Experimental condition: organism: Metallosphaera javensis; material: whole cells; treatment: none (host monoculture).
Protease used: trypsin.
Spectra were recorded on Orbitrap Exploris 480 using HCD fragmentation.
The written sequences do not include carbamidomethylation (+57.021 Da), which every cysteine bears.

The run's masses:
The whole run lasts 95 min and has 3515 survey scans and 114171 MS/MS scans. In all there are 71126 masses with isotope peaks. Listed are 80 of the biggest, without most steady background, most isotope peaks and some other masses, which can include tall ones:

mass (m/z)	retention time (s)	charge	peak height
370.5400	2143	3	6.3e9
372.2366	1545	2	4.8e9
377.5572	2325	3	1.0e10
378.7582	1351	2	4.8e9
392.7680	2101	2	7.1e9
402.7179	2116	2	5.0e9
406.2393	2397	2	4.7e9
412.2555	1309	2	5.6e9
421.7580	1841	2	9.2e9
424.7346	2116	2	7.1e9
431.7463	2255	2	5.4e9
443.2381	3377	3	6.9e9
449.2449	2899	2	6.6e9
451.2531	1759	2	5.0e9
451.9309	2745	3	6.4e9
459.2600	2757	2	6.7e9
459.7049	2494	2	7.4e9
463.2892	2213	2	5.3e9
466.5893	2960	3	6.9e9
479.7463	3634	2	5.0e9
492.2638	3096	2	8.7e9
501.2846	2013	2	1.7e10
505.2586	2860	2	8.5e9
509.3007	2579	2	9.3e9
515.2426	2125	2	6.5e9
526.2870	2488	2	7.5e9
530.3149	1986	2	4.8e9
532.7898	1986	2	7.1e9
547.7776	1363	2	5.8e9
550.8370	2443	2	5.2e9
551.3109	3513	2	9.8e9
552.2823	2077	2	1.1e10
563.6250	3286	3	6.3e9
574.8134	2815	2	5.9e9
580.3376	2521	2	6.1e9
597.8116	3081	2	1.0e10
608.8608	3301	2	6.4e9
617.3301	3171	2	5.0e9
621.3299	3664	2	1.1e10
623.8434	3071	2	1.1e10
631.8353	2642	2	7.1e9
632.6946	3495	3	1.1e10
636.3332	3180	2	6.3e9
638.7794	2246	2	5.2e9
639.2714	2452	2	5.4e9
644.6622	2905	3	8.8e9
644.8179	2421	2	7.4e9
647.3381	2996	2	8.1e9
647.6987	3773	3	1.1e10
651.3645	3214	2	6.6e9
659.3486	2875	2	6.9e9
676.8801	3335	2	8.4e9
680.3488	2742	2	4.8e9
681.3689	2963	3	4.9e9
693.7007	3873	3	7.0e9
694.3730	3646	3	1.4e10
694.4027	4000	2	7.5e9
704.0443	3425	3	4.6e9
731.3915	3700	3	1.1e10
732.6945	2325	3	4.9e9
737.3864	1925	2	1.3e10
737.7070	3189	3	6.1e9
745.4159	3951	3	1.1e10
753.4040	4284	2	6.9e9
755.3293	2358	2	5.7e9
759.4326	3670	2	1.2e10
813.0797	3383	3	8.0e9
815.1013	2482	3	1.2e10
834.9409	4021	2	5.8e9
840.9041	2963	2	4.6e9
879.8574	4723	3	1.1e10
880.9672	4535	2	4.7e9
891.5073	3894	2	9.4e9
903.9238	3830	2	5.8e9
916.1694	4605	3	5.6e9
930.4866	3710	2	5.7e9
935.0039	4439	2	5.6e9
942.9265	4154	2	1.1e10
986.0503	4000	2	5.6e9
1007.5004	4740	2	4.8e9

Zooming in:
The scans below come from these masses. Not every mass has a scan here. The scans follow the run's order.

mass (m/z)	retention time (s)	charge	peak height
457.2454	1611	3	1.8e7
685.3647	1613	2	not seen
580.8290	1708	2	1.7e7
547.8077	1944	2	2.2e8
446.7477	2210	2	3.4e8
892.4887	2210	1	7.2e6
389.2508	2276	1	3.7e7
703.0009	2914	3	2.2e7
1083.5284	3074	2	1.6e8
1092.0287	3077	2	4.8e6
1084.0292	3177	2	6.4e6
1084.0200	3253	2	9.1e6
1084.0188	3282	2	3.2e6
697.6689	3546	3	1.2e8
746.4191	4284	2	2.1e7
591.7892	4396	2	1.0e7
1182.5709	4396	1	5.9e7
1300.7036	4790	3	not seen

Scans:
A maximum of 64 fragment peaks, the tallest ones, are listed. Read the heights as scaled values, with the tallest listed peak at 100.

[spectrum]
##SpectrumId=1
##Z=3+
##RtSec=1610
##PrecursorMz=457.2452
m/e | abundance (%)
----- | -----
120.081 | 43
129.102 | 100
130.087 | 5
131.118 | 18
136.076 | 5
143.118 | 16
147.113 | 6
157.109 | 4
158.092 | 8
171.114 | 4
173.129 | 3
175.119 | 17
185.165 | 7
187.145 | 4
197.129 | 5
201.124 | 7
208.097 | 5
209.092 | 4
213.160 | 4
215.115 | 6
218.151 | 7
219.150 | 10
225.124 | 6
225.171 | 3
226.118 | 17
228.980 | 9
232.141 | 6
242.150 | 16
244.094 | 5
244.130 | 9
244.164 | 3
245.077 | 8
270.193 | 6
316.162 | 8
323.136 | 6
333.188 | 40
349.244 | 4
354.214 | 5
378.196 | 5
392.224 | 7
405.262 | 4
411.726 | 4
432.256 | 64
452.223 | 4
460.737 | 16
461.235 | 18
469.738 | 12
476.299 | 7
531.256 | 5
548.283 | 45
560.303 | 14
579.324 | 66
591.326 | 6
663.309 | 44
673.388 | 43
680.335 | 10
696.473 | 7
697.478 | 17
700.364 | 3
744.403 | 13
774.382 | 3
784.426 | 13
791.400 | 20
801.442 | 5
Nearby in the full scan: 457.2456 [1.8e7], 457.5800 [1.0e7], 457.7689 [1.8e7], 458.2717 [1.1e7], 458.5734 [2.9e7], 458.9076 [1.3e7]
First choice: RLYDDKFVTGR
Probability correct: 90%
Next best: RIYDDKFVTGR (prob. 10%)
The I/L forms fit the peaks equally well.
Fragment annotation under the best match:
120.081	F immonium
136.076	Y immonium
157.109	y1-H2O
158.092	y1-NH3
173.129	internal-VT-CO
175.119	y1
201.124	internal-VT
215.115	y2-NH3
232.141	y2
244.130	internal-DK
270.193	b2
316.162	y3-NH3
333.188	y3
354.214	y6^2
405.262	a3
411.726	y7^2
432.256	y4
460.737	b7-H2O^2
461.235	b7-H2O^2 iso1
469.738	b7^2
531.256	b4-NH3
548.283	b4
579.324	y5
663.309	b5
774.382	b6-NH3
791.400	b6

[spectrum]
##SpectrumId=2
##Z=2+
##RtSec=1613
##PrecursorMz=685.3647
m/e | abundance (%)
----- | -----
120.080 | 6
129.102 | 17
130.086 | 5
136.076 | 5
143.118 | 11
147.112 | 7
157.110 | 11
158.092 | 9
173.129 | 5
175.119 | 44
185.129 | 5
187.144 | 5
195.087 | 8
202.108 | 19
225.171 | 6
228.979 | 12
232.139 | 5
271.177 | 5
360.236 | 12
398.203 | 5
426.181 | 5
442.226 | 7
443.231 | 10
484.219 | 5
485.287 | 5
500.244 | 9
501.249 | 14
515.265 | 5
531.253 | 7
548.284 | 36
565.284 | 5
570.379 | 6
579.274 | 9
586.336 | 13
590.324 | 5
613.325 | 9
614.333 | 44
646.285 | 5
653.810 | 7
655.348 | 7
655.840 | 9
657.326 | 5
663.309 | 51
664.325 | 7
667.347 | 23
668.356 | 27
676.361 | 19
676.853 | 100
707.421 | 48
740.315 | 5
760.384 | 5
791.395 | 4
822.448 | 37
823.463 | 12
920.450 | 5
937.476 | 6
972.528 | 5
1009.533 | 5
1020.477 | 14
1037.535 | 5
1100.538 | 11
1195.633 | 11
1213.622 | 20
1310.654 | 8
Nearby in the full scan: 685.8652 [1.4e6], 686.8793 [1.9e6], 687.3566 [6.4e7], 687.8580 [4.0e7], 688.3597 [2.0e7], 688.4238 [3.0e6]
The same neutral mass as scan 1, at another charge and at about the same time. Recurring here: that scan's b4, b5, y1 and y2.
First choice: RLYDDKFVTGR
Probability correct: 90%
Next best: RIYDDKFVTGR (prob. 10%)
The I/L forms fit the peaks equally well.
Fragment annotation under the best match:
120.080	F immonium
136.076	Y immonium
157.110	y1-H2O
158.092	y1-NH3
175.119	y1
232.139	y2
531.253	b4-NH3
548.284	b4
646.285	b5-NH3
663.309	b5
676.361	p-H2O^2
676.853	p-NH3^2
707.421	y6
822.448	y7
937.476	y8
1037.535	b8
1100.538	y9
1213.622	y10

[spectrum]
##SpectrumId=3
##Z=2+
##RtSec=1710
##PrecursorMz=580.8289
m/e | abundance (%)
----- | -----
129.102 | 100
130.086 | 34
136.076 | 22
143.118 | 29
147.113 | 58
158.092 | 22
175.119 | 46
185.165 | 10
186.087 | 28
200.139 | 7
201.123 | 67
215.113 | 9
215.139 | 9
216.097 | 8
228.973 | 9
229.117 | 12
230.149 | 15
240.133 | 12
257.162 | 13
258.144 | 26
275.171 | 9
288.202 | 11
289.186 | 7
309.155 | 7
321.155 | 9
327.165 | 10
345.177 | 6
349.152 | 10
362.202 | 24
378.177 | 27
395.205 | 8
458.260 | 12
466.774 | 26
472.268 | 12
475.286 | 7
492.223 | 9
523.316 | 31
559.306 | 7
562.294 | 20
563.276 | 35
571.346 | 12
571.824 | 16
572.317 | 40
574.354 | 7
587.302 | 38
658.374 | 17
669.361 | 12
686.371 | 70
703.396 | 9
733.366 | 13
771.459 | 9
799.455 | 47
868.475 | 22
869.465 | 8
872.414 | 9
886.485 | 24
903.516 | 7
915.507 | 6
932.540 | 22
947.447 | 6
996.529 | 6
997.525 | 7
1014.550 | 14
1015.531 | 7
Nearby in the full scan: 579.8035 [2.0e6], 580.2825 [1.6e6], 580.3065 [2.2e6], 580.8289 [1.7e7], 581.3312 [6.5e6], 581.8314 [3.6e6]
First choice: KETLDKGIEK
Probability correct: 90%
Fragment annotation:
129.102	y1-H2O
130.086	y1-NH3
147.113	y1
230.149	a2
240.133	b2-H2O
258.144	b2
458.260	internal-TLDK
559.306	a5
571.824	p-H2O^2
572.317	p-NH3^2
574.354	y5
587.302	b5
868.475	b8-NH3
886.485	y8-NH3
903.516	y8
996.529	b9-H2O
997.525	b9-NH3
1014.550	b9
1015.531	y9-NH3

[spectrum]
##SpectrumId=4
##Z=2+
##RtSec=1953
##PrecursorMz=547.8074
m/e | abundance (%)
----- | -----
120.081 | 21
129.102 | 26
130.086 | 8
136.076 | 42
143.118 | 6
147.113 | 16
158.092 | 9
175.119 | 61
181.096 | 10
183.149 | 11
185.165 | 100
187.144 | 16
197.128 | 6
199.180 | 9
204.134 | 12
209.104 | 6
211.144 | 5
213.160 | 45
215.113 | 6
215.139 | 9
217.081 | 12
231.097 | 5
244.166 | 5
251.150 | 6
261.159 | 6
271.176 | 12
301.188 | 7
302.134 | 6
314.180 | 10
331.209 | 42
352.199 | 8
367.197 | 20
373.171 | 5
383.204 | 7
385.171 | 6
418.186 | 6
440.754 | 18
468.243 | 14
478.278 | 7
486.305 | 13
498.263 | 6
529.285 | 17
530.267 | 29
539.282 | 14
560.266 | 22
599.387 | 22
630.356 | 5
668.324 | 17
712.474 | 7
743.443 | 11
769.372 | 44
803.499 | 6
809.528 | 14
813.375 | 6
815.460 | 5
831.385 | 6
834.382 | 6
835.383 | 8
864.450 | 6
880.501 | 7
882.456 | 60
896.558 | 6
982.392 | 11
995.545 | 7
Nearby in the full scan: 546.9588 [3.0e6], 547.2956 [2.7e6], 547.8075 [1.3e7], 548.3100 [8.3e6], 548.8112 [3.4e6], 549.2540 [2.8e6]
First choice: VIITEATYGK
Probability correct: 99%
Fragment annotation:
129.102	y1-H2O
130.086	y1-NH3
136.076	Y immonium
147.113	y1
185.165	a2
187.144	internal-IT-CO
197.128	internal-IT-H2O
204.134	y2
213.160	b2
215.139	internal-IT
231.097	internal-TE
302.134	internal-TEA
367.197	y3
468.243	y4
539.282	y5
668.324	y6
769.372	y7
864.450	y8-H2O
882.456	y8
995.545	y9

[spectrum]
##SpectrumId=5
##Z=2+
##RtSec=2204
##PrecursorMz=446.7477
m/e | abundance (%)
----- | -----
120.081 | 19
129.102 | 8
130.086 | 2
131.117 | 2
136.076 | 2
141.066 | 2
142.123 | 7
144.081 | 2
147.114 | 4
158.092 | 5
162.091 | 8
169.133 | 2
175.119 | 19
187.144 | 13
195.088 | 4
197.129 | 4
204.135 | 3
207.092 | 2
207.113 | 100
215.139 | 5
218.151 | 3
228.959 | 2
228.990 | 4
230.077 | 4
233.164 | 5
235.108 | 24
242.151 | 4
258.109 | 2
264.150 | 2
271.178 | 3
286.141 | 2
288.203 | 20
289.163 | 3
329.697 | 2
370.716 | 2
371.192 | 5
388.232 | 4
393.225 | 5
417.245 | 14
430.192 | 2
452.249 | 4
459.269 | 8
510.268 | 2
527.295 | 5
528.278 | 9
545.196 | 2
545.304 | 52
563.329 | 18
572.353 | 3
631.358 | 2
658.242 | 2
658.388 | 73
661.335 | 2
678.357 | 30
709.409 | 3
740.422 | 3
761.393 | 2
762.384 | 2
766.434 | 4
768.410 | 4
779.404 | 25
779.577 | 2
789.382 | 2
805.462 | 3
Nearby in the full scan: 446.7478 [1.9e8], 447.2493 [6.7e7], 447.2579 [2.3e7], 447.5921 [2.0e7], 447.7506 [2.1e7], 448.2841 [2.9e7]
First choice: ITDGLFAR
Probability correct: 85%
Fragment annotation:
120.081	F immonium
158.092	y1-NH3
175.119	y1
187.144	a2
197.129	b2-H2O
215.139	b2
286.141	internal-DGL
393.225	y3
563.329	y5
661.335	y6-NH3
678.357	y6
761.393	y7-H2O
762.384	y7-NH3
779.404	y7

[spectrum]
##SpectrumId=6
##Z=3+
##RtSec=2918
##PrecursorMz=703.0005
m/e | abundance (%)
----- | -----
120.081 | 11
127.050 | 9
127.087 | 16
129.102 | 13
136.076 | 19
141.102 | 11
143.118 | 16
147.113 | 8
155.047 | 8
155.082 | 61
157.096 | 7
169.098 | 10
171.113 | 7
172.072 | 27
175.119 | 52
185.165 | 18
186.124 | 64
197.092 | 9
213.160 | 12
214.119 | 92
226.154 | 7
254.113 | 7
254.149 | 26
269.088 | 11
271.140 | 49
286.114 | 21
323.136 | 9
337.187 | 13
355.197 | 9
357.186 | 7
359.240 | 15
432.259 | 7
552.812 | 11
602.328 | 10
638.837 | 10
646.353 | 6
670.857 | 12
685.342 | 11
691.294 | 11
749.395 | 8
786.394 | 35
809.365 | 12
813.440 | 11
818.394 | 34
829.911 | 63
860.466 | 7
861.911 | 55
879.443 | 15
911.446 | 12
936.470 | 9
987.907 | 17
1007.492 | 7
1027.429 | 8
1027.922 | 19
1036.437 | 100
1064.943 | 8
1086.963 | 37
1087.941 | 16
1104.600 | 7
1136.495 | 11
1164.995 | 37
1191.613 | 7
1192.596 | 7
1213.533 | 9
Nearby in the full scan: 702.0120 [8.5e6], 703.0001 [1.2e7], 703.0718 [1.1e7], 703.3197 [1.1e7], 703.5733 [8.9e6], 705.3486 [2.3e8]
First choice: unassigned

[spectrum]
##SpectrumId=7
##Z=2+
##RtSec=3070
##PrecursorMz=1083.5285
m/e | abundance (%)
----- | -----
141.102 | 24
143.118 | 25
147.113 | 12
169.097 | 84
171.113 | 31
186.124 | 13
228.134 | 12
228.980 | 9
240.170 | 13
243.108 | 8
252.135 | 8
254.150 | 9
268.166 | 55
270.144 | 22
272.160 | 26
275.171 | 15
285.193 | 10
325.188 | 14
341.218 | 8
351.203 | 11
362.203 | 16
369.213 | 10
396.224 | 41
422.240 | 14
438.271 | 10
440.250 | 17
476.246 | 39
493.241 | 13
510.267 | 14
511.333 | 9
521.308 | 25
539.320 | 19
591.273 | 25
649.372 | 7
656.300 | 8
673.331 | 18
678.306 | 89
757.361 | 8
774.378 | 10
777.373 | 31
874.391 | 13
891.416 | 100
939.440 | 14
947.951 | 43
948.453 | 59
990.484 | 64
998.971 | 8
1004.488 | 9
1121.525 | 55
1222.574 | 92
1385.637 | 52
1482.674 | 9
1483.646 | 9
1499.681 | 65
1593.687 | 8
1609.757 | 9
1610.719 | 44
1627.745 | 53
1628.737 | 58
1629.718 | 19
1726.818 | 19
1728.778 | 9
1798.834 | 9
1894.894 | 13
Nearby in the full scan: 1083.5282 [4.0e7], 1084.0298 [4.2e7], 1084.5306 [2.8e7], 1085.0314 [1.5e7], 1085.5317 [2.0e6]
First choice: GLTPAVQNYTMVNVSDNSGAK
Probability correct: 99%
Fragment annotation:
141.102	internal-PA-CO
143.118	a2
147.113	y1
169.097	internal-PA
171.113	b2
228.134	internal-VQ
243.108	internal-QN
252.135	internal-TPA-H2O
254.150	b3-H2O
268.166	internal-PAV
270.144	internal-TPA
272.160	b3
275.171	y3
341.218	a4
351.203	b4-H2O
362.203	y4
369.213	b4
396.224	internal-PAVQ
422.240	b5-H2O
440.250	b5
476.246	y5
510.267	internal-PAVQN
521.308	b6-H2O
539.320	b6
591.273	y6
649.372	b7-H2O
673.331	internal-PAVQNY
678.306	y7
777.373	y8
874.391	y9-NH3
891.416	y9
939.440	y18-NH3^2
947.951	y18^2
948.453	y18^2 iso1
990.484	y10
1121.525	y11
1222.574	y12
1385.637	y13
1499.681	y14
1610.719	y15-NH3
1627.745	y15
1628.737	y15 iso1
1726.818	y16
1894.894	y18

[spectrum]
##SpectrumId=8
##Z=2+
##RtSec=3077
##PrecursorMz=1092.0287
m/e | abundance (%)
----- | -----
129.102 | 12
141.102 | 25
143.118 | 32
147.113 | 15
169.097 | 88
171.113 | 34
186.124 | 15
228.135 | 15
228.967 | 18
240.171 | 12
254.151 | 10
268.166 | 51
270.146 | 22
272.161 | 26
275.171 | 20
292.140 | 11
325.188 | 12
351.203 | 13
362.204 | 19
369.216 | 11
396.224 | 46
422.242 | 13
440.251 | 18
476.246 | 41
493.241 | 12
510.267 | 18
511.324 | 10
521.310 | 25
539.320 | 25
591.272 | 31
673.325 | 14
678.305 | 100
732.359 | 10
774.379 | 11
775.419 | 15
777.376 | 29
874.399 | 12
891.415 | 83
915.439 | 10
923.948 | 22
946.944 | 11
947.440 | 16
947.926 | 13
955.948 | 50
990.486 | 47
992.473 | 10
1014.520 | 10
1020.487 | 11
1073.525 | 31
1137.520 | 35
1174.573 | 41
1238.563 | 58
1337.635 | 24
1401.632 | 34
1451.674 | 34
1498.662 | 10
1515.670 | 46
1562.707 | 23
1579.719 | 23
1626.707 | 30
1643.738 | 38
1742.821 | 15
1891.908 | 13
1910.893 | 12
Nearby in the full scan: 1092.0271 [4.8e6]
First choice: GLTPAVQNYTM(ox)VNVSDNSGAK with an M+1 precursor
Probability correct: 99%
Fragment annotation:
129.102	y1-H2O
141.102	internal-PA-CO
143.118	a2
147.113	y1
169.097	internal-PA
171.113	b2
228.135	internal-VQ
254.151	b3-H2O
268.166	internal-PAV
270.146	internal-TPA
272.161	b3
275.171	y3
351.203	b4-H2O
362.204	y4
369.216	b4
396.224	internal-PAVQ
422.242	b5-H2O
440.251	b5
476.246	y5
510.267	internal-PAVQN
511.324	a6
521.310	b6-H2O
539.320	b6
591.272	y6
678.305	y7
777.376	y8
874.399	y9-NH3
891.415	y9
923.948	y18-CH4SO^2
946.944	y18-H2O^2
947.440	y18-NH3^2
955.948	y18^2
990.486	y10
1073.525	y11-CH4SO
1137.520	y11
1174.573	y12-CH4SO
1238.563	y12
1337.635	y13-CH4SO
1401.632	y13
1451.674	y14-CH4SO
1498.662	y14-NH3
1515.670	y14
1626.707	y15-NH3
1643.738	y15
1742.821	y16
1910.893	y18

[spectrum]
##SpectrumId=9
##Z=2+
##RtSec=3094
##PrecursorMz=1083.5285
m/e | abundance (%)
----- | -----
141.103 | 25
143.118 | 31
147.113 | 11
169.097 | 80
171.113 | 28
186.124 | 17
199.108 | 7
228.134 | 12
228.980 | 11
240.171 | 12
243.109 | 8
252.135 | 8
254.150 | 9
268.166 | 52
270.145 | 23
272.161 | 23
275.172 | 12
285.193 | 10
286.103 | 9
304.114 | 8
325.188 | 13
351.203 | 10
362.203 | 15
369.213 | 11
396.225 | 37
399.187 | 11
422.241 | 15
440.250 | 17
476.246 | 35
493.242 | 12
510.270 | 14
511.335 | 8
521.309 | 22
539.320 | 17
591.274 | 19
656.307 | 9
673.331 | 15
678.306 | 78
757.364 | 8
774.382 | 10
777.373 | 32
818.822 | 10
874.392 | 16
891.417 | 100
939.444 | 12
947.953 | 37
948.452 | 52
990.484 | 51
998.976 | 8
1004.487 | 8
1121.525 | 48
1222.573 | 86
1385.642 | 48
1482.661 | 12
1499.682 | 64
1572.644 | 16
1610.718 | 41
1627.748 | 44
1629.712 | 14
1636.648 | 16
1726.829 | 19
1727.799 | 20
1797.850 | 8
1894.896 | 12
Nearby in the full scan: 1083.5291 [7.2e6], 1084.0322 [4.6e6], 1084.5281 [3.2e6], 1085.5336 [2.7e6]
Same precursor as scan 7 and at about the same time. The peaks in common include scan 7's y10, y11, y12, y13, y14, y15, y18 and y18^2.
First choice: GLTPAVQNYTMVNVSDNSGAK
Probability correct: 99%
Fragment annotation:
141.103	internal-PA-CO
143.118	a2
147.113	y1
169.097	internal-PA
171.113	b2
199.108	internal-TP
228.134	internal-VQ
243.109	internal-QN
252.135	internal-TPA-H2O
254.150	b3-H2O
268.166	internal-PAV
270.145	internal-TPA
272.161	b3
275.172	y3
351.203	b4-H2O
362.203	y4
369.213	b4
396.225	internal-PAVQ
422.241	b5-H2O
440.250	b5
476.246	y5
510.270	internal-PAVQN
521.309	b6-H2O
539.320	b6
591.274	y6
673.331	internal-PAVQNY
678.306	y7
777.373	y8
874.392	y9-NH3
891.417	y9
939.444	y18-NH3^2
947.953	y18^2
948.452	y18^2 iso1
990.484	y10
1121.525	y11
1222.573	y12
1385.642	y13
1482.661	y14-NH3
1499.682	y14
1610.718	y15-NH3
1627.748	y15
1797.850	y17
1894.896	y18

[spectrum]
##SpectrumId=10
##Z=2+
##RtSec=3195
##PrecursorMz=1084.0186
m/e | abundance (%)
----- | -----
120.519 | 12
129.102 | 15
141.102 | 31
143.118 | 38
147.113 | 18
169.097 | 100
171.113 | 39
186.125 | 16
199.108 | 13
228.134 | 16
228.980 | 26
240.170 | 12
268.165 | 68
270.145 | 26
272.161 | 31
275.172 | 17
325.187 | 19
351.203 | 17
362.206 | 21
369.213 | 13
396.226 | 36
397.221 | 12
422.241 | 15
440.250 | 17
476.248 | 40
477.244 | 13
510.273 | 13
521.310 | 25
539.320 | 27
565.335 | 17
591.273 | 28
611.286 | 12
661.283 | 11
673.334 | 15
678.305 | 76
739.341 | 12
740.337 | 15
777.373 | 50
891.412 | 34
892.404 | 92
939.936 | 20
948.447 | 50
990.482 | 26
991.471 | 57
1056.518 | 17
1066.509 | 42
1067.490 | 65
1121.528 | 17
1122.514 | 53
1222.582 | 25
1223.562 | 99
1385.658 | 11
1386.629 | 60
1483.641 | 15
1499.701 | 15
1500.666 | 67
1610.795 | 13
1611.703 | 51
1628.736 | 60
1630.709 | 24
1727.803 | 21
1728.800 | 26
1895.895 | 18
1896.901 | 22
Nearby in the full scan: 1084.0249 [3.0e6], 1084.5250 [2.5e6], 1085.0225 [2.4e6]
Against scan 7, this peptide measures about 0.98 Da heavier. Recurring here: scan 7's b6, y1, y3, y4, y5, y6, y7 and y8. Shifted by that mass: scan 7's y9 to 892.404, y10 to 991.471, y11 to 1122.514, y12 to 1223.562, y13 to 1386.629.
First choice: GLTPAVQNYTMVN(deam)VSDNSGAK
Probability correct: 99%
Fragment annotation:
129.102	y1-H2O
141.102	internal-PA-CO
143.118	a2
147.113	y1
169.097	internal-PA
171.113	b2
199.108	internal-TP
228.134	internal-VQ
268.165	internal-PAV
270.145	internal-TPA
272.161	b3
275.172	y3
351.203	b4-H2O
362.206	y4
369.213	b4
396.226	internal-PAVQ
422.241	b5-H2O
440.250	b5
476.248	y5
521.310	b6-H2O
539.320	b6
591.273	y6
661.283	y7-NH3
673.334	internal-PAVQNY
678.305	y7
777.373	y8
891.412	y17-NH3^2
892.404	y9
939.936	y18-NH3^2
948.447	y18^2
991.471	y10
1122.514	y11
1223.562	y12
1386.629	y13
1483.641	y14-NH3
1500.666	y14
1611.703	y15-NH3
1628.736	y15
1727.803	y16
1728.800	y16 iso1
1895.895	y18
1896.901	y18 iso1

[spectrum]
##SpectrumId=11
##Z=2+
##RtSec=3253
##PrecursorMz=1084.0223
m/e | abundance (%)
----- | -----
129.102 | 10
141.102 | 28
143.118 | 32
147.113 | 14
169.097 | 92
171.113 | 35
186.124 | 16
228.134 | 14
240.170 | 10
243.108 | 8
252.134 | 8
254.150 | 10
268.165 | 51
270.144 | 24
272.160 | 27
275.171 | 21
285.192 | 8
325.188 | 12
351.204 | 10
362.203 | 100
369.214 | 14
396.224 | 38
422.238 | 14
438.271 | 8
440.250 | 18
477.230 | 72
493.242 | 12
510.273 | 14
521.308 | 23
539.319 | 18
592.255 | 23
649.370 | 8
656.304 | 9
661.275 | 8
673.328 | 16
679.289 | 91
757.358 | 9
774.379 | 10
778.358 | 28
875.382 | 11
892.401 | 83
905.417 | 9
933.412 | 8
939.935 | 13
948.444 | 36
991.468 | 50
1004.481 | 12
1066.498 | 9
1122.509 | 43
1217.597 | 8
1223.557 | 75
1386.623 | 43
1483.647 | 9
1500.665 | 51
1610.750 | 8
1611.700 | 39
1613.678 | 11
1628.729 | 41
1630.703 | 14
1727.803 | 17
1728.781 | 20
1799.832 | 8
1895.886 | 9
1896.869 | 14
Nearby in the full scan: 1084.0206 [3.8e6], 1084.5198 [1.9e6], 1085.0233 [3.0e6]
Same precursor as scan 10. A modification may sit on another residue here, which would move the fragments between the two sites. The peaks in common include scan 10's y11, y12, y13, y14, y15, y16, y18 and y18^2.
First choice: GLTPAVQNYTMVNVSDN(deam)SGAK
Probability correct: 99%
Fragment annotation:
129.102	y1-H2O
141.102	internal-PA-CO
143.118	a2
147.113	y1
169.097	internal-PA
171.113	b2
228.134	internal-VQ
243.108	internal-QN
252.134	internal-TPA-H2O
254.150	b3-H2O
268.165	internal-PAV
270.144	internal-TPA
272.160	b3
275.171	y3
351.204	b4-H2O
362.203	y4
369.214	b4
396.224	internal-PAVQ
422.238	b5-H2O
440.250	b5
477.230	y5
521.308	b6-H2O
539.319	b6
592.255	y6
649.370	b7-H2O
661.275	y7-H2O
673.328	internal-PAVQNY
679.289	y7
778.358	y8
875.382	y9-NH3
892.401	y9
939.935	y18-NH3^2
948.444	y18^2
991.468	y10
1122.509	y11
1223.557	y12
1386.623	y13
1483.647	y14-NH3
1500.665	y14
1611.700	y15-NH3
1628.729	y15
1727.803	y16
1895.886	y18

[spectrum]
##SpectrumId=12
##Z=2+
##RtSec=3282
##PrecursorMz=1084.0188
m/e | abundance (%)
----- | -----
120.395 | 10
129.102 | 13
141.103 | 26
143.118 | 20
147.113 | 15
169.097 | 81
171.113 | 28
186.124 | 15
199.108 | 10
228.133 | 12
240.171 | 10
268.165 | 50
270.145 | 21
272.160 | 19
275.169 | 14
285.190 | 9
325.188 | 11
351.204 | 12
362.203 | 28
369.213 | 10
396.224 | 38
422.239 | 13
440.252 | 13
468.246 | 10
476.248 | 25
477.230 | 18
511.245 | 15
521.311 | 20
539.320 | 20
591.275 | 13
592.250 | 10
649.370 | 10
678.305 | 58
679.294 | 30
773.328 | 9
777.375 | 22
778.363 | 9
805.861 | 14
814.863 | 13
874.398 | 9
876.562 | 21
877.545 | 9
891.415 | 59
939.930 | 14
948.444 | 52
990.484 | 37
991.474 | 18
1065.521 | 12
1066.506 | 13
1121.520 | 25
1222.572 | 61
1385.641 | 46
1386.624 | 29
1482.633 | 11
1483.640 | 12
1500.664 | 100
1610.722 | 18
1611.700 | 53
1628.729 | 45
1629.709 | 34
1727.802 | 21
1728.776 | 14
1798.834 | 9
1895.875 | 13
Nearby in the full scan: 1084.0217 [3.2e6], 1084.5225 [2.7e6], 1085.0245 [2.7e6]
Same precursor as scan 10. A modification may sit on another residue here, which would move the fragments between the two sites. The peaks in common include that scan's y6, y7, y8, y14, y15, y16, y18 and y18^2.
First choice: GLTPAVQN(deam)YTMVNVSDNSGAK
Probability correct: 95%
Fragment annotation:
129.102	y1-H2O
141.103	internal-PA-CO
143.118	a2
147.113	y1
169.097	internal-PA
171.113	b2
199.108	internal-TP
228.133	internal-VQ
268.165	internal-PAV
270.145	internal-TPA
272.160	b3
275.169	y3
351.204	b4-H2O
362.203	y4
369.213	b4
396.224	internal-PAVQ
422.239	b5-H2O
440.252	b5
476.248	y5
521.311	b6-H2O
539.320	b6
591.275	y6
649.370	b7-H2O
678.305	y7
777.375	y8
805.861	y15-H2O^2
814.863	y15^2
874.398	y9-NH3
891.415	y9
939.930	y18-NH3^2
948.444	y18^2
990.484	y10
1121.520	y11
1222.572	y12
1385.641	y13
1482.633	y14-H2O
1483.640	y14-NH3
1500.664	y14
1610.722	y15-H2O
1611.700	y15-NH3
1628.729	y15
1727.802	y16
1798.834	y17
1895.875	y18

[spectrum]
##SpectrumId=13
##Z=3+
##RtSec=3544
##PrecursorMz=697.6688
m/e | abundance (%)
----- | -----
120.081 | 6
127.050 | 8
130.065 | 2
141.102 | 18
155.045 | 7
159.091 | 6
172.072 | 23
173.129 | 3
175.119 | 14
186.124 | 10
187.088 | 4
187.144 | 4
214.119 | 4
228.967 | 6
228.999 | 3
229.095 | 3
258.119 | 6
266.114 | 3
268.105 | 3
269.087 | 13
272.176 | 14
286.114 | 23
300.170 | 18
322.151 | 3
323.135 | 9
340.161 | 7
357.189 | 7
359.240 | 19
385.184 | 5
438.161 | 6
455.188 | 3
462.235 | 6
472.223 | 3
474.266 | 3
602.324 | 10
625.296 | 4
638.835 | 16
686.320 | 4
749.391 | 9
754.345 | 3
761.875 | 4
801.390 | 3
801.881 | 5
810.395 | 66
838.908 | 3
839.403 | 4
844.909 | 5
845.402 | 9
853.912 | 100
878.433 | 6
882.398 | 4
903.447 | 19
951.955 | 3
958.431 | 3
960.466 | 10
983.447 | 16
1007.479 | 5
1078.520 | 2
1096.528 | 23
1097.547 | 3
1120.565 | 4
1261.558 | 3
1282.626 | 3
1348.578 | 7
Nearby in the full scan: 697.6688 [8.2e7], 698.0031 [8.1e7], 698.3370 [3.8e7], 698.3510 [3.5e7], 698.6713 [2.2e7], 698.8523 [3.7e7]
First choice: no peptide assigned

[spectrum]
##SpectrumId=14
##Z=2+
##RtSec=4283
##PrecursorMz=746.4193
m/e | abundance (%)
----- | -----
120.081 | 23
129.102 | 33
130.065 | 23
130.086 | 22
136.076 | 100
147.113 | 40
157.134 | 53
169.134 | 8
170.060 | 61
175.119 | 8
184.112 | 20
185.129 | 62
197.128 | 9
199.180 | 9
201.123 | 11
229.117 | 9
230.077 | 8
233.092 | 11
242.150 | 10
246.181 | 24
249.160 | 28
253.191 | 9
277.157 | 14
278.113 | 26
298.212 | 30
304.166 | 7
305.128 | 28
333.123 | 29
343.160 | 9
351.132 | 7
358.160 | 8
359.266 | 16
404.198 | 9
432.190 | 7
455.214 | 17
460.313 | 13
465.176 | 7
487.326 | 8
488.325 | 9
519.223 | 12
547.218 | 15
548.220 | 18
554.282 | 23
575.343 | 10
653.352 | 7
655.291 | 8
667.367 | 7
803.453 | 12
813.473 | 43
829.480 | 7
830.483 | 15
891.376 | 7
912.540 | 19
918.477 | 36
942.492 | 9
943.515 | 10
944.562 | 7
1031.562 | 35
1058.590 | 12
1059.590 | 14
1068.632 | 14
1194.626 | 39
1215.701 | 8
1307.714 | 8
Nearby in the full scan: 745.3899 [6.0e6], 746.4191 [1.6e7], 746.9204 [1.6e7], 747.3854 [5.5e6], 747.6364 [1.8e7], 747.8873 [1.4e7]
First choice: AIIYLDEVDTLVK
Probability correct: 99%
Fragment annotation:
129.102	y1-H2O
130.086	y1-NH3
136.076	Y immonium
147.113	y1
157.134	a2
185.129	b2
201.123	internal-LD-CO
229.117	internal-LD
246.181	y2
249.160	internal-IY-CO
277.157	internal-IY
298.212	b3
358.160	internal-LDE
359.266	y3
460.313	y4
575.343	y5
803.453	y7
918.477	y8
1031.562	y9
1194.626	y10
1307.714	y11

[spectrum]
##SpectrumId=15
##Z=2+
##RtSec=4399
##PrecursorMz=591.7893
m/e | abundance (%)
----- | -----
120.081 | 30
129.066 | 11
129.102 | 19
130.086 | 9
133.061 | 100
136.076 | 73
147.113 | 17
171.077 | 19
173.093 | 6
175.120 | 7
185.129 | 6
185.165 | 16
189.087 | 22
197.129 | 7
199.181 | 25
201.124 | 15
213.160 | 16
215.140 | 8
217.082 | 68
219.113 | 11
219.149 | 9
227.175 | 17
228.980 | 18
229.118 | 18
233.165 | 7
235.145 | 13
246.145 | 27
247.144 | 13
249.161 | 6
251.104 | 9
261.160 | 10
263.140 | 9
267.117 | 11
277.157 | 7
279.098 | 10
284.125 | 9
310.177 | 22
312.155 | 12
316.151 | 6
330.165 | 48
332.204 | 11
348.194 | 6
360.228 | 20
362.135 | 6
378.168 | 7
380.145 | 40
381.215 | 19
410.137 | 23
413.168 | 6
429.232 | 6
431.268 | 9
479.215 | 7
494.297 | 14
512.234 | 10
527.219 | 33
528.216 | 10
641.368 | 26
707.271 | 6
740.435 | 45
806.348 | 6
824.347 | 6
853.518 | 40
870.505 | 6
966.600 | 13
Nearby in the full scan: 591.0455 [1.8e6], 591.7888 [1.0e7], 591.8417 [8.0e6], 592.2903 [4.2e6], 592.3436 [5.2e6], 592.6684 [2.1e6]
First choice: YMDIDSVIIN
Probability correct: 90%
Fragment annotation:
133.061	y1
136.076	Y immonium
229.118	y2-NH3
246.145	y2
267.117	a2
316.151	internal-IDS
410.137	b3
707.271	b6-H2O
806.348	b7-H2O
824.347	b7
Further peaks fit a co-eluting peptide: TDILVFLAYK, charge 2, m/z 591.84; its peaks: y1 147.113, b2 217.082, y2 310.177, b3 330.165, y3 381.215, y4 494.297, y5 641.368, y6 740.435, y7 853.518, y8 966.600

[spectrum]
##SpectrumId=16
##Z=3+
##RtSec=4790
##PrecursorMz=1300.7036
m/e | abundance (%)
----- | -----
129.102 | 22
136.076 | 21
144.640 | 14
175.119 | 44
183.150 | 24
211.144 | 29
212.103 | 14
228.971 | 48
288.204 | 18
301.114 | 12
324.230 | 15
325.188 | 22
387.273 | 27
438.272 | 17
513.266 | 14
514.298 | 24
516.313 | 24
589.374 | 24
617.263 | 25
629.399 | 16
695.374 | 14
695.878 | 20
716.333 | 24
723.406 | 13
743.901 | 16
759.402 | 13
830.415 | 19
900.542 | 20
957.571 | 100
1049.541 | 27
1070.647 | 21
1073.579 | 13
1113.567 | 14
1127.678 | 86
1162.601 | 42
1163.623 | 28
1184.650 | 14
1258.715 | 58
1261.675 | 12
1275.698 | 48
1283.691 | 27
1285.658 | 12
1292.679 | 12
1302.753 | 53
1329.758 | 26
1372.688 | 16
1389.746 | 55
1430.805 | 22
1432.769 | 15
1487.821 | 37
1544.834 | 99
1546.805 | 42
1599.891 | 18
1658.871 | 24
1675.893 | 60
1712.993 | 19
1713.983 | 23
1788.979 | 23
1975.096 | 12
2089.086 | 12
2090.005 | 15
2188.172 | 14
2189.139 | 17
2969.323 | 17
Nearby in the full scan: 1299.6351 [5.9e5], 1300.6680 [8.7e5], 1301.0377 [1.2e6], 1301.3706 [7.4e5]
First choice: KYVVVSDSGNLINPLIVDGQLMGGTAMGIGASLLEVIR
Probability correct: 99%
Fragment annotation:
136.076	Y immonium
175.119	y1
183.150	internal-PL-CO
211.144	internal-PL
212.103	internal-NP
288.204	y2
301.114	internal-DGQ
324.230	internal-PLI
325.188	internal-INP
387.273	y3
438.272	internal-LINP
516.313	y4
589.374	b5
629.399	y5
695.374	b13^2
695.878	b13^2 iso1
743.901	b14^2
900.542	y8
957.571	y9
1049.541	b10
1070.647	y10
1127.678	y11
1162.601	b11
1258.715	y12
1275.698	b12
1329.758	y13
1372.688	b13-NH3
1389.746	b13
1430.805	y14
1487.821	y15
1544.834	y16
1546.805	y31-NH3^2
1599.891	b15
1658.871	y17-NH3
1675.893	y17
1788.979	y18
2089.086	y21
2188.172	y22

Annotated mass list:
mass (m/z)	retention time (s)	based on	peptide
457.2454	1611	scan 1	RLYDDKFVTGR
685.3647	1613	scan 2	RLYDDKFVTGR
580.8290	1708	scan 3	KETLDKGIEK
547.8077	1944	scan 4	VIITEATYGK
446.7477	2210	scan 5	ITDGLFAR
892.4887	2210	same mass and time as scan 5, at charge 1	ITDGLFAR
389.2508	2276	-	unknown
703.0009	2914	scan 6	unknown
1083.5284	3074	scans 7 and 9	GLTPAVQNYTMVNVSDNSGAK
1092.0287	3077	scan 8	GLTPAVQNYTM(ox)VNVSDNSGAK with an M+1 precursor
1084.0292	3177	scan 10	GLTPAVQNYTMVN(deam)VSDNSGAK
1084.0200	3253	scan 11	GLTPAVQNYTMVNVSDN(deam)SGAK
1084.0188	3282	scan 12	GLTPAVQN(deam)YTMVNVSDNSGAK
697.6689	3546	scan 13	unknown
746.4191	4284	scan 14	AIIYLDEVDTLVK
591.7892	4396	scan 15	YMDIDSVIIN
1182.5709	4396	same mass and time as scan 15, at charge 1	YMDIDSVIIN
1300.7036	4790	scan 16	KYVVVSDSGNLINPLIVDGQLMGGTAMGIGASLLEVIR